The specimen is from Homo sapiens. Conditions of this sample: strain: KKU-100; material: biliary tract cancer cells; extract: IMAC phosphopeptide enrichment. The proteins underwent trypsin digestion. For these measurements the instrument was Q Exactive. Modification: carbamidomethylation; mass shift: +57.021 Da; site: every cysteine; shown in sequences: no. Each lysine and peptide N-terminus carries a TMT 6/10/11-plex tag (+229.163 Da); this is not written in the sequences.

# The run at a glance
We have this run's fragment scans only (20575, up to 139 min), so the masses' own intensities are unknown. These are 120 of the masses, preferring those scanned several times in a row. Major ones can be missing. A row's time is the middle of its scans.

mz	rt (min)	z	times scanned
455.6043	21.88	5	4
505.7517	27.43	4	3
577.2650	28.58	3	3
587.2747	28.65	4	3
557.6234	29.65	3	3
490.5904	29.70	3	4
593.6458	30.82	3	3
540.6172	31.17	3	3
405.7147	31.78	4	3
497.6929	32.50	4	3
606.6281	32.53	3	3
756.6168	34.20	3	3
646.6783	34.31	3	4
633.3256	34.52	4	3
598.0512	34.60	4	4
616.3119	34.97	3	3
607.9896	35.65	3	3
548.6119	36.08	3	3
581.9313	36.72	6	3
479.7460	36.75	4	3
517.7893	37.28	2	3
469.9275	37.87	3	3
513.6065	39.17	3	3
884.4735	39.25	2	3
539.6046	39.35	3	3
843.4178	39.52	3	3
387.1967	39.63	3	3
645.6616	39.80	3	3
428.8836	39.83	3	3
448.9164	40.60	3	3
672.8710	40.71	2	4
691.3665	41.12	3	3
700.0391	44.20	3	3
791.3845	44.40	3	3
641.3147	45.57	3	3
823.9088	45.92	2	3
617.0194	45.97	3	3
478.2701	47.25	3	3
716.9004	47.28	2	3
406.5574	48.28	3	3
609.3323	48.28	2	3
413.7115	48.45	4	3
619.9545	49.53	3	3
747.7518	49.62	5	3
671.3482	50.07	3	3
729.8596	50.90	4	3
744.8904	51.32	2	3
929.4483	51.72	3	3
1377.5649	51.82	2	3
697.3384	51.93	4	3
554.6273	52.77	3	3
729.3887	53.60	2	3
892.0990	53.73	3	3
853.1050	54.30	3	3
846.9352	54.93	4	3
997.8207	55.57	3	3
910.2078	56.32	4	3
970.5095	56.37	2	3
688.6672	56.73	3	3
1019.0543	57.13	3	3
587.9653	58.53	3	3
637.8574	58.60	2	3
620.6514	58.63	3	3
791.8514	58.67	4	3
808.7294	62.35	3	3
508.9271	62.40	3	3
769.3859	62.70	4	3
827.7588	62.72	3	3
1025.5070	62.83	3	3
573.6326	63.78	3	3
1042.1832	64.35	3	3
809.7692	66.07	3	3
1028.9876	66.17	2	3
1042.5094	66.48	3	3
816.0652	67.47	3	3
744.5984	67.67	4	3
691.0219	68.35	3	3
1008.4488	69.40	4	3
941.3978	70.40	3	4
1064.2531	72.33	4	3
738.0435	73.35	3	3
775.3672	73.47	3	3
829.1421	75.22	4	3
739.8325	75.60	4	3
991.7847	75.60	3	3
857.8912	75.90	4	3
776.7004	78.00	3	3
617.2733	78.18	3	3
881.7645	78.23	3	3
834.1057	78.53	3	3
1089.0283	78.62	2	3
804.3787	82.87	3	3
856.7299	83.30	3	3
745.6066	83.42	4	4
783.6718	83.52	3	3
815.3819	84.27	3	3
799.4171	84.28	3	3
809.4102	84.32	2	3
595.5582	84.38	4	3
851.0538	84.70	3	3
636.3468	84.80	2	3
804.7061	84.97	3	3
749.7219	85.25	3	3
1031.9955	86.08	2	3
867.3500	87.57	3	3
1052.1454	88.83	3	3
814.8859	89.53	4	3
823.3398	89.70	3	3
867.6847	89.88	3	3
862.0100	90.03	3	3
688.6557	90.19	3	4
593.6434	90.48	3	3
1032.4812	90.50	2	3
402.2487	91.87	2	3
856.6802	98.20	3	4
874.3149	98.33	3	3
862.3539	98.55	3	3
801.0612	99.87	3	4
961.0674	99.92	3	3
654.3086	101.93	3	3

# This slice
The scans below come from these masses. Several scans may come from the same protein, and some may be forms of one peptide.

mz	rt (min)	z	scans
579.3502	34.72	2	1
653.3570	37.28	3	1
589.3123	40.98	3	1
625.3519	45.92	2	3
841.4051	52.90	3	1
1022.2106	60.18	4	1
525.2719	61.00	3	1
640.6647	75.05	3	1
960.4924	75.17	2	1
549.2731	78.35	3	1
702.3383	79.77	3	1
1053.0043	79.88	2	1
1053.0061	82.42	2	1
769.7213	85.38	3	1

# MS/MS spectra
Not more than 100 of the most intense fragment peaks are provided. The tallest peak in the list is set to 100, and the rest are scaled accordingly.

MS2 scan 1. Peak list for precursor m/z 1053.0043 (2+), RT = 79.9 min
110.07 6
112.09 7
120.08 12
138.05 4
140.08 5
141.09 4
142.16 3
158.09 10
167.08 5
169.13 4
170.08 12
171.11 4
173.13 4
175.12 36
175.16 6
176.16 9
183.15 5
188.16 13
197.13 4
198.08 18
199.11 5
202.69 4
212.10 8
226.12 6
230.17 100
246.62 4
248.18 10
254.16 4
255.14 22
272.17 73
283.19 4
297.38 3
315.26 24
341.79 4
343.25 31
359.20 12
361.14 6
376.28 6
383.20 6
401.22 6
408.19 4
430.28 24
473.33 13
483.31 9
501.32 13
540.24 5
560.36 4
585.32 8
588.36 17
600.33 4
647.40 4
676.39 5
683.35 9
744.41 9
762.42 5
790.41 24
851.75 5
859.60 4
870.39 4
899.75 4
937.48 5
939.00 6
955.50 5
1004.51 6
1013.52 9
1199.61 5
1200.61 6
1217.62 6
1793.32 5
Ion assignments: 112.09 [imm(R-NH3)]; 120.08 [imm(F)]; 158.09 [y1-NH3]; 175.12 [y1]; 230.17 [cleaved tag]; 254.16 [y2-H2O]; 255.14 [y2-NH3]; 272.17 [y2]; 315.26 [a1]; 343.25 [b1]; 383.20 [y3-H2O]; 401.22 [y3]; 430.28 [b2]; 473.33 [a3]; 483.31 [b3-H2O]; 501.32 [b3]; 588.36 [b4]; 744.41 [b6-H2O]; 762.42 [b6]; 790.41 [y6]; 1217.62 [b11-H3PO4]
Match: LSASSSIS[Phospho]SADLFEEPR
Certainty: 55%
Also possible: LSASSSISS[Phospho]ADLFEEPR (confidence 35%); LSASS[Phospho]SISSADLFEEPR (confidence 5%)
The site of the modification is ambiguous.
Source protein: ADP-ribosylation factor GTPase-activating protein 3 (ARFGAP3, Q9NP61)

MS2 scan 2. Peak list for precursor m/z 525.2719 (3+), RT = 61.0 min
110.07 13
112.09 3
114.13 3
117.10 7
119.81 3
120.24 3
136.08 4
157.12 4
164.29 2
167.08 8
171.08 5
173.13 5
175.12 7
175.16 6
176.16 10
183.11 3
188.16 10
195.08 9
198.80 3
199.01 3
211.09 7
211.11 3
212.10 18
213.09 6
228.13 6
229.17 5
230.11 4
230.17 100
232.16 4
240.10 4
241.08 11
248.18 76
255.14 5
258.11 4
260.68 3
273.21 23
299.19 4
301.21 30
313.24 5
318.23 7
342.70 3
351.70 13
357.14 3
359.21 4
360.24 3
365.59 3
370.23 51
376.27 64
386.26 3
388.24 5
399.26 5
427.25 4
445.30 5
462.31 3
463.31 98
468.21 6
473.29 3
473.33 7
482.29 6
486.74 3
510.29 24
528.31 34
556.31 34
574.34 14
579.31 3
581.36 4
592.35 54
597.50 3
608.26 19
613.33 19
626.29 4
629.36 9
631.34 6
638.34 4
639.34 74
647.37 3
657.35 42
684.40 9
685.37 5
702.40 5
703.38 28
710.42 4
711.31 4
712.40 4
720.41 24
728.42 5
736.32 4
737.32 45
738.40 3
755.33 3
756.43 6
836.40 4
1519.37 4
Ion assignments: 228.13 [internal VQ]; 230.11 [internal QE-CO]; 230.17 [cleaved tag]; 232.16 [y2^2]; 240.10 [internal QE-H2O]; 258.11 [internal QE]; 273.21 [a1]; 301.21 [b1]; 351.70 [y4-H2O^2]; 370.23 [b2-H3PO4]; 376.27 [y1]; 445.30 [y2-H2O]; 463.31 [y2]; 468.21 [b2]; 556.31 [b3-H3PO4]; 574.34 [y3-H2O]; 592.35 [y3]; 626.29 [a3]; 657.35 [b4-H3PO4]; 702.40 [y4-H2O]; 703.38 [y4-NH3]; 720.41 [y4]; 737.32 [b4-H2O]; 755.33 [b4]; 756.43 [b5-H3PO4]; 836.40 [b5-H2O]
Match: AS[Phospho]WTVQESK
Certainty: 99%
Also possible: none
Source protein: E3 ubiquitin-protein ligase RNF213 (RNF213, Q63HN8)

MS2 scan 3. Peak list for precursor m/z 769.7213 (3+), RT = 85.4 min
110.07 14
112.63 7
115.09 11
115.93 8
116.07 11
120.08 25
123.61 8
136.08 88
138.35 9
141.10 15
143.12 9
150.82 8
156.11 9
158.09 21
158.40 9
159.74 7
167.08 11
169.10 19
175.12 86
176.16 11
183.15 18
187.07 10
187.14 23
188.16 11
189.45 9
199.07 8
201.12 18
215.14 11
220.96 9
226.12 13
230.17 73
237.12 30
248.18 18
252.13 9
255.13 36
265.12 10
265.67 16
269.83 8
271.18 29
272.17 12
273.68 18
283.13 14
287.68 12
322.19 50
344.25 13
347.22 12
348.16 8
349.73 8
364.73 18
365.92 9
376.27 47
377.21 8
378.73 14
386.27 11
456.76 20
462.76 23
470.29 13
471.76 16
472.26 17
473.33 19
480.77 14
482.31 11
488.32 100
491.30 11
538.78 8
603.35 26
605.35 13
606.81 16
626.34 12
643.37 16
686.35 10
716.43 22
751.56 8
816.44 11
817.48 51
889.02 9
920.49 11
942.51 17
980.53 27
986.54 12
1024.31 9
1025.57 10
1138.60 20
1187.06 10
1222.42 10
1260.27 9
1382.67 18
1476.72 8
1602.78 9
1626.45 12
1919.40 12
Ion assignments: 136.08 [imm(Y)]; 158.09 [y1-NH3]; 175.12 [y1]; 230.17 [cleaved tag]; 271.18 [y2-NH3]; 287.68 [b3^2]; 322.19 [b4-H3PO4^2]; 378.73 [b5-H3PO4^2]; 386.27 [b1]; 470.29 [b2-NH3]; 471.76 [b7-H3PO4^2]; 472.26 [b7-H3PO4^2+i]; 488.32 [y4]; 603.35 [y5]; 643.37 [b4-H3PO4]; 716.43 [y6]; 817.48 [y7]; 942.51 [b7-H3PO4]; 980.53 [y8]; 1138.60 [y10]; 1382.67 [y12]
Match: RTSS[Phospho]IADEGTYTLDSILR
Certainty: 95%
Also possible: none
Source protein: Unconventional myosin-Va (MYO5A, Q9Y4I1)

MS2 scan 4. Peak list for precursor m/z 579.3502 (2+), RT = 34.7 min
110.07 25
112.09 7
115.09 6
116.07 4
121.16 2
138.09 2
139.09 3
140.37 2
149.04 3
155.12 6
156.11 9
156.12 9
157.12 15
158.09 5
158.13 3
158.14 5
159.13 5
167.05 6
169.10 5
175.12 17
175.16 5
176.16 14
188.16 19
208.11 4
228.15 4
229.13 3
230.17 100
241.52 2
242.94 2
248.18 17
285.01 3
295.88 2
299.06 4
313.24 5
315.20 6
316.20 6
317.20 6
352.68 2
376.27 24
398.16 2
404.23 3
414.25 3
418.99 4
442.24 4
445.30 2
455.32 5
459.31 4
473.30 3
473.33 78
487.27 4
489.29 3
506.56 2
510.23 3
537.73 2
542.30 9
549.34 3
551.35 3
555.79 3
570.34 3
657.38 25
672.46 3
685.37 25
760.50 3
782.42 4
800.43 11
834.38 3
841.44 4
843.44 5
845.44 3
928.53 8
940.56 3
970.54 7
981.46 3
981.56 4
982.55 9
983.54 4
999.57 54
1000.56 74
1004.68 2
Ion assignments: 230.17 [cleaved tag]; 317.20 [b1]; 376.27 [y1]; 455.32 [y2-H2O]; 473.33 [y2]; 570.34 [b4]; 657.38 [a5]; 685.37 [b5]; 782.42 [b6]
Match: SPGVDPK
Certainty: 75%
Also possible: VSGPDPK (confidence 15%)
Different peptides fit this precursor.
Source protein: Protein piccolo (PCLO, Q9Y6V0), if the peptide is right

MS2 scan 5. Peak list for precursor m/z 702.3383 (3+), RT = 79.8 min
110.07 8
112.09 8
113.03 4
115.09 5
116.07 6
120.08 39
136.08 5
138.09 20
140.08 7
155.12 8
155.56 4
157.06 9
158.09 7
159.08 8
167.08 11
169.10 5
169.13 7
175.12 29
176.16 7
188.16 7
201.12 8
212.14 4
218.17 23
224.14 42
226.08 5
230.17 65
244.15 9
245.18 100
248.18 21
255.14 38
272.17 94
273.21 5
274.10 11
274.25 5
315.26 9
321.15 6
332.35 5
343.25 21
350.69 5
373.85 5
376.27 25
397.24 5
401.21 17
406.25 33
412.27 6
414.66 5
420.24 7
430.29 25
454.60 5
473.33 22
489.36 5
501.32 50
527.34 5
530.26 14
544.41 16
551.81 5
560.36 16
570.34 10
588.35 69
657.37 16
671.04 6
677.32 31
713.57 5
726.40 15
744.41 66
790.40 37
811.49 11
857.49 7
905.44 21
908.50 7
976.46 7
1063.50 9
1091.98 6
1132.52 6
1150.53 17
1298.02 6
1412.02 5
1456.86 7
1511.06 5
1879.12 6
Ion assignments: 112.09 [imm(R-NH3)]; 120.08 [imm(F)]; 158.09 [y1-NH3]; 159.08 [internal SA]; 175.12 [y1]; 201.12 [internal IS]; 230.17 [cleaved tag]; 255.14 [y2-NH3]; 272.17 [y2]; 274.10 [internal SAD]; 315.26 [a1]; 343.25 [b1]; 401.21 [y3]; 412.27 [b2-H2O]; 430.29 [b2]; 473.33 [a3]; 501.32 [b3]; 530.26 [y4]; 560.36 [a4]; 570.34 [b4-H2O]; 588.35 [b4]; 657.37 [b5-H2O]; 677.32 [y5]; 744.41 [b6-H3PO4]; 790.40 [y6]; 857.49 [b7-H3PO4]; 905.44 [y7]; 976.46 [y8]; 1063.50 [y9]; 1132.52 [y10-H2O]; 1150.53 [y10]
Match: LSASSS[Phospho]ISSADLFEEPR
Certainty: 50%
Also possible: LSASS[Phospho]SISSADLFEEPR (confidence 45%)
The site of the modification is ambiguous.
Source protein: ADP-ribosylation factor GTPase-activating protein 3 (ARFGAP3, Q9NP61)

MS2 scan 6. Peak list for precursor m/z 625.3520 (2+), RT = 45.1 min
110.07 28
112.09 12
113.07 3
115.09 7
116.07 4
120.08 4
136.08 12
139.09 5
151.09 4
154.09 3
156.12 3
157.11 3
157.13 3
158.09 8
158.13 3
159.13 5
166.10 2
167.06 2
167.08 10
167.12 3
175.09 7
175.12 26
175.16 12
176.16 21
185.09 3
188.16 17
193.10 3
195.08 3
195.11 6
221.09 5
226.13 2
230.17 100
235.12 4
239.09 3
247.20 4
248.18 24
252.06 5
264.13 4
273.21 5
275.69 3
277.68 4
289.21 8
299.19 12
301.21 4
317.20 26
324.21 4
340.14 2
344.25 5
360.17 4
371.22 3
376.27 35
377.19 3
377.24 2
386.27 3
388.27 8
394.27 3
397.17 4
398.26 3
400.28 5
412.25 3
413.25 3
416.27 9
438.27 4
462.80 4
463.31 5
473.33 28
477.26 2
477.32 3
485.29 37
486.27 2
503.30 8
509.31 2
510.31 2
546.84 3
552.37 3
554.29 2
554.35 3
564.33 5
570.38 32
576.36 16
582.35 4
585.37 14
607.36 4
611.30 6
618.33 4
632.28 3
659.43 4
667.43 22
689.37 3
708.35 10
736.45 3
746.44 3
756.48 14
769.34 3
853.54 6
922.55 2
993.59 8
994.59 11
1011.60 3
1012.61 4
Ion assignments: 230.17 [cleaved tag]; 289.21 [a1]; 317.20 [b1]; 376.27 [y1]; 388.27 [a2]; 398.26 [b2-H2O]; 416.27 [b2]; 473.33 [y2]; 485.29 [b3-H3PO4]; 552.37 [y3-H2O]; 570.38 [y3]; 576.36 [precursor-H3PO4^2]; 582.35 [b4-H3PO4]; 667.43 [y4]; 736.45 [y5-H3PO4]
Match: SVS[Phospho]PPPK
Certainty: 95%
Also possible: S[Phospho]VSPPPK (confidence 5%)
The site of the modification is ambiguous.
Source protein: Serine/arginine-rich splicing factor 6 (SRSF6, Q13247)

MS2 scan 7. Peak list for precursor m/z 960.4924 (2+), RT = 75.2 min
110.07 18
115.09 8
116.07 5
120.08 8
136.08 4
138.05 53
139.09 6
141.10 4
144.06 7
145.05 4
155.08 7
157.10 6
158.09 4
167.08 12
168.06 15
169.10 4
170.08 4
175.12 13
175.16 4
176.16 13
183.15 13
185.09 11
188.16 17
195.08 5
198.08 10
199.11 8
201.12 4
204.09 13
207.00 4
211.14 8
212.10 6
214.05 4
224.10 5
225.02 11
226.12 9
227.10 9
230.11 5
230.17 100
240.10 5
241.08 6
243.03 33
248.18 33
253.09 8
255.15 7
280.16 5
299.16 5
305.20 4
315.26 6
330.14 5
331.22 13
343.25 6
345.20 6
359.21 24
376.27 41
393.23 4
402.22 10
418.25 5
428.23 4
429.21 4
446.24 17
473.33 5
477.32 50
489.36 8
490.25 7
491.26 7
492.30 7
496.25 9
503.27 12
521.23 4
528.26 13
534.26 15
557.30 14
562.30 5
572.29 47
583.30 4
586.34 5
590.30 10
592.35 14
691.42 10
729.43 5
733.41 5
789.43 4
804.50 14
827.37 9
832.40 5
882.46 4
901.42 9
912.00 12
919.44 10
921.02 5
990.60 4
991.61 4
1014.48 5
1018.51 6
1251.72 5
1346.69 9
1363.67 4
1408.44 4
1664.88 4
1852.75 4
Ion assignments: 136.08 [imm(Y)]; 230.17 [cleaved tag]; 331.22 [a1]; 359.21 [b1]; 376.27 [y1]; 418.25 [a2]; 428.23 [b2-H2O]; 446.24 [b2]; 477.32 [y2]; 503.27 [b3]; 572.29 [b4-H3PO4]; 592.35 [y3]; 691.42 [y4]; 804.50 [y5]; 832.40 [b6-H3PO4]; 919.44 [b7-H3PO4]; 990.60 [y7]; 1018.51 [b8-H3PO4]
Match: ESGS[Phospho]PYSVLVDTK
Certainty: 90%
Also possible: ESGSPYS[Phospho]VLVDTK (confidence 5%)
The site of the modification is ambiguous.
Source protein: Zinc finger protein 652 (ZNF652, Q9Y2D9)

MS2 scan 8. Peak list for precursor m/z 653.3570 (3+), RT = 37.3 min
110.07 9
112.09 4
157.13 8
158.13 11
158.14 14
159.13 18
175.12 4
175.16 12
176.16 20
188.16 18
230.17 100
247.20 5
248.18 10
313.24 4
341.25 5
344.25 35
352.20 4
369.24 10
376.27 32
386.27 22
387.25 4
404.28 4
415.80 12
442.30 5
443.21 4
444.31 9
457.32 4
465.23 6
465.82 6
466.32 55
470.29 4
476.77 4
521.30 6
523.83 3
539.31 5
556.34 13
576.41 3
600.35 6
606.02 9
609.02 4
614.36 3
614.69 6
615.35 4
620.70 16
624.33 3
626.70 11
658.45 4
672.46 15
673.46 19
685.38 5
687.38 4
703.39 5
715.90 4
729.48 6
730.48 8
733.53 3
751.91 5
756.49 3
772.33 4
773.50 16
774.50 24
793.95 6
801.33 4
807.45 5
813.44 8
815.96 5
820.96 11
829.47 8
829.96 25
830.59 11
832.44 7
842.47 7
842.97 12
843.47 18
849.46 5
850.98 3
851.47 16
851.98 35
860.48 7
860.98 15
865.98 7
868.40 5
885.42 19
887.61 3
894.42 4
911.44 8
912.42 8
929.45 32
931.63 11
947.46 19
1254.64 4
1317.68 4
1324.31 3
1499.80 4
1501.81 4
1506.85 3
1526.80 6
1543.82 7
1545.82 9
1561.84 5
Ion assignments: 112.09 [imm(R-NH3)]; 230.17 [cleaved tag]; 352.20 [b4^2]; 376.27 [y1]; 386.27 [b1]; 415.80 [y3^2]; 457.32 [y4-H3PO4^2]; 465.23 [b6-H2O^2]; 470.29 [b2-NH3]; 556.34 [b3-H2O]; 620.70 [precursor-H3PO4^3]; 685.38 [b4-H2O]; 687.38 [y8-H3PO4^2]; 703.39 [b4]; 733.53 [y2]; 830.59 [y3]; 832.44 [b5]; 929.45 [b6-H2O]; 947.46 [b6]
Match: RTSEEDT[Phospho]PKK
Certainty: 80%
Also possible: RTS[Phospho]EEDTPKK (confidence 20%)
The site of the modification is ambiguous.
Source protein: Inhibitor of growth protein 5 (ING5, Q8WYH8)

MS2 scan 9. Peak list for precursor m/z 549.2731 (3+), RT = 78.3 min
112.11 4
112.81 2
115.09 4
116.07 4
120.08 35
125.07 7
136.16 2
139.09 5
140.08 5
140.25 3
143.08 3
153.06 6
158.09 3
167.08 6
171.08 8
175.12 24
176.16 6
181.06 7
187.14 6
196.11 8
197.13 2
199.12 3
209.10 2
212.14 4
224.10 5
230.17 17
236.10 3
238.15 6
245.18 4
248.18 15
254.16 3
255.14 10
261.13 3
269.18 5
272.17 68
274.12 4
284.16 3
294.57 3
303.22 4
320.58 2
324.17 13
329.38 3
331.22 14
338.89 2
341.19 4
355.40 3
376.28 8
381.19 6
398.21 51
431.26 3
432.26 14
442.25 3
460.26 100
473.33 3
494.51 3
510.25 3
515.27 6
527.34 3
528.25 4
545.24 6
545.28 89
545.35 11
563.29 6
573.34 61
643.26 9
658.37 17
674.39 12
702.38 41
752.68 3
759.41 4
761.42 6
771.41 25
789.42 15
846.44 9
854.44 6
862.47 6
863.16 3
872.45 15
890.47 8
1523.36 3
Ion assignments: 120.08 [imm(F)]; 158.09 [y1-NH3]; 175.12 [y1]; 230.17 [cleaved tag]; 254.16 [y2-H2O]; 255.14 [y2-NH3]; 272.17 [y2]; 303.22 [a1]; 331.22 [b1]; 341.19 [y3-H3PO4]; 398.21 [y4-H3PO4]; 432.26 [a2]; 442.25 [b2-H2O]; 460.26 [b2]; 545.28 [y5-H3PO4]; 545.35 [a3]; 573.34 [b3]; 643.26 [y5]; 658.37 [y6-H3PO4]; 674.39 [a4]; 702.38 [b4]; 759.41 [y7-H3PO4]; 761.42 [a5]; 771.41 [b5-H2O]; 789.42 [b5]; 846.44 [y8-H3PO4]; 862.47 [a6]; 872.45 [b6-H2O]; 890.47 [b6]
Match: TELESTIFGS[Phospho]PR
Certainty: 99%
Also possible: none
Source protein: Protein phosphatase 1 regulatory subunit 3C (PPP1R3C, Q9UQK1)

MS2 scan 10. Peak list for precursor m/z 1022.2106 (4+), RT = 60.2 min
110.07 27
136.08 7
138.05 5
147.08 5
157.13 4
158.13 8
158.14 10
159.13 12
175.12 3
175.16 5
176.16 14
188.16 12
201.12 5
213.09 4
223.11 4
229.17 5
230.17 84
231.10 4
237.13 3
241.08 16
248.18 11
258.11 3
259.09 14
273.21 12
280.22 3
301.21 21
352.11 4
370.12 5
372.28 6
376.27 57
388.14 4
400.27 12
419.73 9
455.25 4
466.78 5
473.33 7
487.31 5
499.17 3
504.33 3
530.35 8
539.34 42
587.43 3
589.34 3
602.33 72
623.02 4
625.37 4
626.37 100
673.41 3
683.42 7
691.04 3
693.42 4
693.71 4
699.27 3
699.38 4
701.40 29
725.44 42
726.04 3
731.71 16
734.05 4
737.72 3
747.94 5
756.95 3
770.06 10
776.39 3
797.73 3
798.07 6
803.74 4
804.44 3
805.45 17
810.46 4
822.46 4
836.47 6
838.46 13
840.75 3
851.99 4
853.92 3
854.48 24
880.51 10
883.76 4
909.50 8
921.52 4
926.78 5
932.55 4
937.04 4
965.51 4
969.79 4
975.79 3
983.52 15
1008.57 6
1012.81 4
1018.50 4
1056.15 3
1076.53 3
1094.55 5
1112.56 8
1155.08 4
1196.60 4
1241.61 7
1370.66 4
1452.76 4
Ion assignments: 110.07 [imm(H)]; 136.08 [imm(Y)]; 230.17 [cleaved tag]; 231.10 [internal EE-CO]; 237.13 [internal VH]; 241.08 [internal EE-H2O]; 259.09 [internal EE]; 273.21 [a1]; 301.21 [b1]; 370.12 [internal EEE-H2O]; 372.28 [a2]; 376.27 [y1]; 388.14 [internal EEE]; 400.27 [b2]; 419.73 [b6^2]; 455.25 [b7^2]; 487.31 [b3]; 539.34 [y2]; 589.34 [b12^3]; 602.33 [b4]; 626.37 [y3]; 683.42 [b9^2]; 701.40 [b5]; 725.44 [y4]; 747.94 [b10^2]; 805.45 [b11^2]; 810.46 [a6]; 836.47 [y5-H2O]; 838.46 [b6]; 854.48 [y5]; 909.50 [b7]; 965.51 [y6-H2O]; 983.52 [y6]; 1008.57 [b8]; 1094.55 [y7-H2O]; 1112.56 [y7]; 1241.61 [y8]; 1370.66 [y9]
Match: AVSDVHAVKEDRENS[Phospho]DDT[Phospho]EEEEEEVSYK
Certainty: 99%
Also possible: none
Source protein: Zinc finger protein 652 (ZNF652, Q9Y2D9)

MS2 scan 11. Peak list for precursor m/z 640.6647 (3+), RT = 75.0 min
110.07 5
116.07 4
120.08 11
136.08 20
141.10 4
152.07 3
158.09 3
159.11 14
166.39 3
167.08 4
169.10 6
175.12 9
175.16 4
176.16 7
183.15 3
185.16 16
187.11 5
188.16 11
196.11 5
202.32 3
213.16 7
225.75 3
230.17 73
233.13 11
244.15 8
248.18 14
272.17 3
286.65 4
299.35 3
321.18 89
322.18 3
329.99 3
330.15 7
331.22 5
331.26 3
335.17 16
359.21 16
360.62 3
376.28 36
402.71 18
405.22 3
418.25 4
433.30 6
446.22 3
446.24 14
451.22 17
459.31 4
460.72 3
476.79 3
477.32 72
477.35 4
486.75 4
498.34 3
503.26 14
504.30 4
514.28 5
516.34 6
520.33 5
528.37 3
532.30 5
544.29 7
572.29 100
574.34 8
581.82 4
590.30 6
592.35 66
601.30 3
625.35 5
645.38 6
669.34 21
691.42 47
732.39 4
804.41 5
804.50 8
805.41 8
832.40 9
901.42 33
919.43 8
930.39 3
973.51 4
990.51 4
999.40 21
The same neutral mass as scan 7, at another charge and at about the same time. The peaks in common include scan 7's b1, b2, b3, y1, y2, y3, y4 and y5.
Ion assignments: 136.08 [imm(Y)]; 159.11 [internal SV-CO]; 169.10 [internal SV-H2O]; 185.16 [internal VL-CO]; 187.11 [internal SV]; 213.16 [internal VL]; 230.17 [cleaved tag]; 331.22 [a1]; 359.21 [b1]; 376.28 [y1]; 418.25 [a2]; 446.24 [b2]; 459.31 [y2-H2O]; 477.32 [y2]; 503.26 [b3]; 572.29 [b4-H3PO4]; 574.34 [y3-H2O]; 592.35 [y3]; 669.34 [b5-H3PO4]; 691.42 [y4]; 804.50 [y5]; 832.40 [b6-H3PO4]; 919.43 [b7-H3PO4]; 930.39 [b6]; 999.40 [b7-H2O]
Match: ESGS[Phospho]PYSVLVDTK
Certainty: 98%
Also possible: none
Source protein: Zinc finger protein 652 (ZNF652, Q9Y2D9)

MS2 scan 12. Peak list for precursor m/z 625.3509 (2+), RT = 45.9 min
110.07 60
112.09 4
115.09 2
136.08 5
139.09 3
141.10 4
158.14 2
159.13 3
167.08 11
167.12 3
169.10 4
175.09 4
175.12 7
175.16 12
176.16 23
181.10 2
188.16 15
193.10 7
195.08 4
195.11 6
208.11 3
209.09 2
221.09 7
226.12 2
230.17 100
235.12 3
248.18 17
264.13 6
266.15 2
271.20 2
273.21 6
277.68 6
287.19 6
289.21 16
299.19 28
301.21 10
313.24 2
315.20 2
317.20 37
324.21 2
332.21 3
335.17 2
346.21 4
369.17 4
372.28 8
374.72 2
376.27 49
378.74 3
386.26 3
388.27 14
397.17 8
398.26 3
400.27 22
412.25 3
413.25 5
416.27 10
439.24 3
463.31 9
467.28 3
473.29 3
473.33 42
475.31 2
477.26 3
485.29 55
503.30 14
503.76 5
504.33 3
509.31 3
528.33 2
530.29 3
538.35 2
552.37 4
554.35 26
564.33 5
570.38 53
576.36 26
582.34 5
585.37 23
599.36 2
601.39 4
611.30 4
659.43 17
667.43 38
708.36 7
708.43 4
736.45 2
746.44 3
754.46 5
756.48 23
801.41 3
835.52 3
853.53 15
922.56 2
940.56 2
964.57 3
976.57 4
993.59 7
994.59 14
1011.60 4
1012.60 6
Same precursor as scan 6. The peaks in common include that scan's b1, b2, y1, y2, y3 and y4.
Ion assignments: 230.17 [cleaved tag]; 289.21 [a1]; 317.20 [b1]; 376.27 [y1]; 388.27 [a2]; 398.26 [b2-H2O]; 416.27 [b2]; 473.33 [y2]; 485.29 [b3-H3PO4]; 552.37 [y3-H2O]; 570.38 [y3]; 576.36 [precursor-H3PO4^2]; 582.34 [b4-H3PO4]; 667.43 [y4]; 736.45 [y5-H3PO4]; 835.52 [y6-H3PO4]
Match: SVS[Phospho]PPPK
Certainty: 70%
Also possible: S[Phospho]VSPPPK (confidence 30%)
The site of the modification is ambiguous.
Source protein: Serine/arginine-rich splicing factor 6 (SRSF6, Q13247)

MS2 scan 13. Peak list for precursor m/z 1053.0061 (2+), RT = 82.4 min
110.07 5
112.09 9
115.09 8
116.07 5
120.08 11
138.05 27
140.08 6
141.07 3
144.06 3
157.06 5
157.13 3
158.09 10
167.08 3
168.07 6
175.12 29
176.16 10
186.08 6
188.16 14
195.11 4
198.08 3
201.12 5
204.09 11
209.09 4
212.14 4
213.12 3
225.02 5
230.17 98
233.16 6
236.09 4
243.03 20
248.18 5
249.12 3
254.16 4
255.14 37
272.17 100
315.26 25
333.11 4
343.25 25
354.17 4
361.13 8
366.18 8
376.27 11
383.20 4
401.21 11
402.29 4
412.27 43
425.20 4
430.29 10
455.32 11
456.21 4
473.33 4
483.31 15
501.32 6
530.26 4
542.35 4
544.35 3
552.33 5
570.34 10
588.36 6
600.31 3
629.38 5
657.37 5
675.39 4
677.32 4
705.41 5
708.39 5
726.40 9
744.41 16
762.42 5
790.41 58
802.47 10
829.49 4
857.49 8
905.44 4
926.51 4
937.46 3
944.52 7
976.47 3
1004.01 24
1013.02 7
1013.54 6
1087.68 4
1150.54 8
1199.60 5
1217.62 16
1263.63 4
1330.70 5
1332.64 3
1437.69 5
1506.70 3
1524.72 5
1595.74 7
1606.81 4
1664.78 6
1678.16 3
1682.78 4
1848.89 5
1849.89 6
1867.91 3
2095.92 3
Ion assignments: 112.09 [imm(R-NH3)]; 120.08 [imm(F)]; 158.09 [y1-NH3]; 175.12 [y1]; 201.12 [internal IS]; 230.17 [cleaved tag]; 254.16 [y2-H2O]; 255.14 [y2-NH3]; 272.17 [y2]; 315.26 [a1]; 343.25 [b1]; 361.13 [internal SSAD]; 383.20 [y3-H2O]; 401.21 [y3]; 402.29 [a2]; 412.27 [b2-H2O]; 430.29 [b2]; 473.33 [a3]; 483.31 [b3-H2O]; 501.32 [b3]; 530.26 [y4]; 570.34 [b4-H2O]; 588.36 [b4]; 657.37 [b5-H2O]; 675.39 [b5]; 677.32 [y5]; 744.41 [b6-H3PO4]; 790.41 [y6]; 857.49 [b7-H3PO4]; 905.44 [y7]; 937.46 [b7-H2O]; 944.52 [b8-H3PO4]; 976.47 [y8]; 1004.01 [precursor-H3PO4^2]; 1150.54 [y10]; 1217.62 [b11-H3PO4]; 1263.63 [y11]; 1330.70 [b12-H3PO4]; 1332.64 [y12-H3PO4]; 1506.70 [y14-H3PO4]; 1606.81 [b14-H3PO4]; 1664.78 [y16-H3PO4]
Match: LSASSS[Phospho]ISSADLFEEPR
Certainty: 85%
Also possible: LS[Phospho]ASSSISSADLFEEPR (confidence 5%)
The site of the modification is ambiguous.
Source protein: ADP-ribosylation factor GTPase-activating protein 3 (ARFGAP3, Q9NP61)

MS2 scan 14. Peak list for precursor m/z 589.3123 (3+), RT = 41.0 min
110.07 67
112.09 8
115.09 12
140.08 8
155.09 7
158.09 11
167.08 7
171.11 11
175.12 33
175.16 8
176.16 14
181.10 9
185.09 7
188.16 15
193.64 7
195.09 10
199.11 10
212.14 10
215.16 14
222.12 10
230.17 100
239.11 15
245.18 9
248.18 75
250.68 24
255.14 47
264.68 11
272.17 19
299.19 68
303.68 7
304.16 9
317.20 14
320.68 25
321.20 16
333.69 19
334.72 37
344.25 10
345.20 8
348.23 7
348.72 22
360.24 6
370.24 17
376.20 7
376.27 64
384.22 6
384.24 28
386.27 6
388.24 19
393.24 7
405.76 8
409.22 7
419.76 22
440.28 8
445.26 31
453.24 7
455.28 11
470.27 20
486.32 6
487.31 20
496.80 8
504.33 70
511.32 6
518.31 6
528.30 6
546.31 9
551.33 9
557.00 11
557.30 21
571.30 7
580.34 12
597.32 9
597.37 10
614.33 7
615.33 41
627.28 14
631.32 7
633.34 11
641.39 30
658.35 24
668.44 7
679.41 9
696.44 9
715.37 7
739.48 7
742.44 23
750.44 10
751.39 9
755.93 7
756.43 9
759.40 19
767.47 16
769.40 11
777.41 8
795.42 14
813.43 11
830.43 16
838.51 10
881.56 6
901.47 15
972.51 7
Ion assignments: 112.09 [imm(R-NH3)]; 158.09 [y1-NH3]; 175.12 [y1]; 193.64 [b1^2]; 230.17 [cleaved tag]; 255.14 [y2-NH3]; 264.68 [b3^2]; 272.17 [y2]; 299.19 [b4-H3PO4^2]; 348.72 [b5-H3PO4^2]; 384.24 [b6-H3PO4^2]; 386.27 [b1]; 419.76 [b7-H3PO4^2]; 440.28 [b2-NH3]; 453.24 [y4-NH3]; 455.28 [b8-H3PO4^2]; 470.27 [y4]; 511.32 [b3-NH3]; 557.30 [y5]; 597.37 [b4-H3PO4]; 658.35 [y6]; 696.44 [b5-H3PO4]; 759.40 [y7]; 767.47 [b6-H3PO4]; 830.43 [y8]; 838.51 [b7-H3PO4]; 901.47 [y9]; 972.51 [y10]
Match: RAAS[Phospho]VAAATTSPTPR
Certainty: 99%
Also possible: none
Source protein: Zinc finger protein 652 (ZNF652, Q9Y2D9)

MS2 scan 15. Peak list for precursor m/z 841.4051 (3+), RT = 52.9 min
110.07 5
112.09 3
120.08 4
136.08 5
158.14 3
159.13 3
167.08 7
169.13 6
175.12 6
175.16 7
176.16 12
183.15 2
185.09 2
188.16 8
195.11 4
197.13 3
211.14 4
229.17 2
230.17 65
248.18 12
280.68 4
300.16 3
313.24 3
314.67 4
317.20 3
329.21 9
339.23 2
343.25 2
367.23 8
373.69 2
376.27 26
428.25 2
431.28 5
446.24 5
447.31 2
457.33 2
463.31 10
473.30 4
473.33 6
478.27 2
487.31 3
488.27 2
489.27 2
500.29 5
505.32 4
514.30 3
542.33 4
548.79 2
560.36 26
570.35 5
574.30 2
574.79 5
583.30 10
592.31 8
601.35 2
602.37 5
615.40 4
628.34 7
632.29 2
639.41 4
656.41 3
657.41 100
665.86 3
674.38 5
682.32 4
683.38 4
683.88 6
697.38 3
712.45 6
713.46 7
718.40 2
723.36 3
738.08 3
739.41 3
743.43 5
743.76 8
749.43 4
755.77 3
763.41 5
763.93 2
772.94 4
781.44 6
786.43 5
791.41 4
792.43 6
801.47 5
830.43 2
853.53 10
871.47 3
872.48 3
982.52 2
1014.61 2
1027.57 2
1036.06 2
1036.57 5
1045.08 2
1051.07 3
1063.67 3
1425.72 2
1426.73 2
Ion assignments: 112.09 [imm(R-NH3)]; 230.17 [cleaved tag]; 280.68 [y3^2]; 317.20 [b1]; 329.21 [y4^2]; 376.27 [y1]; 463.31 [y2]; 473.30 [b2]; 478.27 [internal PVPPS]; 542.33 [b3-H3PO4]; 560.36 [y3]; 639.41 [y4-H2O]; 657.41 [y4]; 853.53 [y6]; 1063.67 [y8]
Match: SRS[Phospho]QS[Phospho]RSNS[Phospho]PLPVPPSK
Certainty: 40%
Also possible: SRS[Phospho]QSRS[Phospho]NS[Phospho]PLPVPPSK (confidence 35%); SRSQS[Phospho]RS[Phospho]NS[Phospho]PLPVPPSK (confidence 15%); SRS[Phospho]QS[Phospho]RS[Phospho]NSPLPVPPSK (confidence 5%)
The site of the modification is ambiguous.
Source protein: Serine/arginine-rich splicing factor 6 (SRSF6, Q13247)

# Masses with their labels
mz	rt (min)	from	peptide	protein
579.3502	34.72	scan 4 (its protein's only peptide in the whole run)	SPGVDPK (uncertain)	PCLO, if the peptide is right (rests on one peptide)
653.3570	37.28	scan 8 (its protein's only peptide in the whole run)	RTSEEDT[Phospho]PKK (site uncertain)	ING5 (rests on one peptide)
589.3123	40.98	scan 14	RAAS[Phospho]VAAATTSPTPR	ZNF652
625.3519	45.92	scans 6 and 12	SVS[Phospho]PPPK (site uncertain)	SRSF6
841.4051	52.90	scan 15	SRS[Phospho]QS[Phospho]RSNS[Phospho]PLPVPPSK (site uncertain)	SRSF6
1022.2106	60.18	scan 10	AVSDVHAVKEDRENS[Phospho]DDT[Phospho]EEEEEEVSYK	ZNF652
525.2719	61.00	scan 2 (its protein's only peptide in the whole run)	AS[Phospho]WTVQESK	RNF213 (rests on one peptide)
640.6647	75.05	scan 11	ESGS[Phospho]PYSVLVDTK	ZNF652
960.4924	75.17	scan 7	ESGS[Phospho]PYSVLVDTK (site uncertain)	ZNF652
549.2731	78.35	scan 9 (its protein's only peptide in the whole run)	TELESTIFGS[Phospho]PR	PPP1R3C (rests on one peptide)
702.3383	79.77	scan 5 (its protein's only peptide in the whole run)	LSASSS[Phospho]ISSADLFEEPR (site uncertain)	ARFGAP3 (rests on one peptide)
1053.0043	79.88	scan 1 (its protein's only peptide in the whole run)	LSASSSIS[Phospho]SADLFEEPR (site uncertain)	ARFGAP3 (rests on one peptide)
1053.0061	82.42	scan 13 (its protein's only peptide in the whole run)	LSASSS[Phospho]ISSADLFEEPR (site uncertain)	ARFGAP3 (rests on one peptide)
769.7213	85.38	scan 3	RTSS[Phospho]IADEGTYTLDSILR	MYO5A

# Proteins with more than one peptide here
- Scans 6, 12 and 15: 2 peptides of Serine/arginine-rich splicing factor 6 (SRSF6, Q13247). These scans cover residues 295-311 and 314-320 of its 344 residues.
- Scans 7, 10, 11 and 14: 3 peptides of Zinc finger protein 652 (ZNF652, Q9Y2D9). These scans cover residues 54-66, 86-113 and 194-208 of its 606 residues.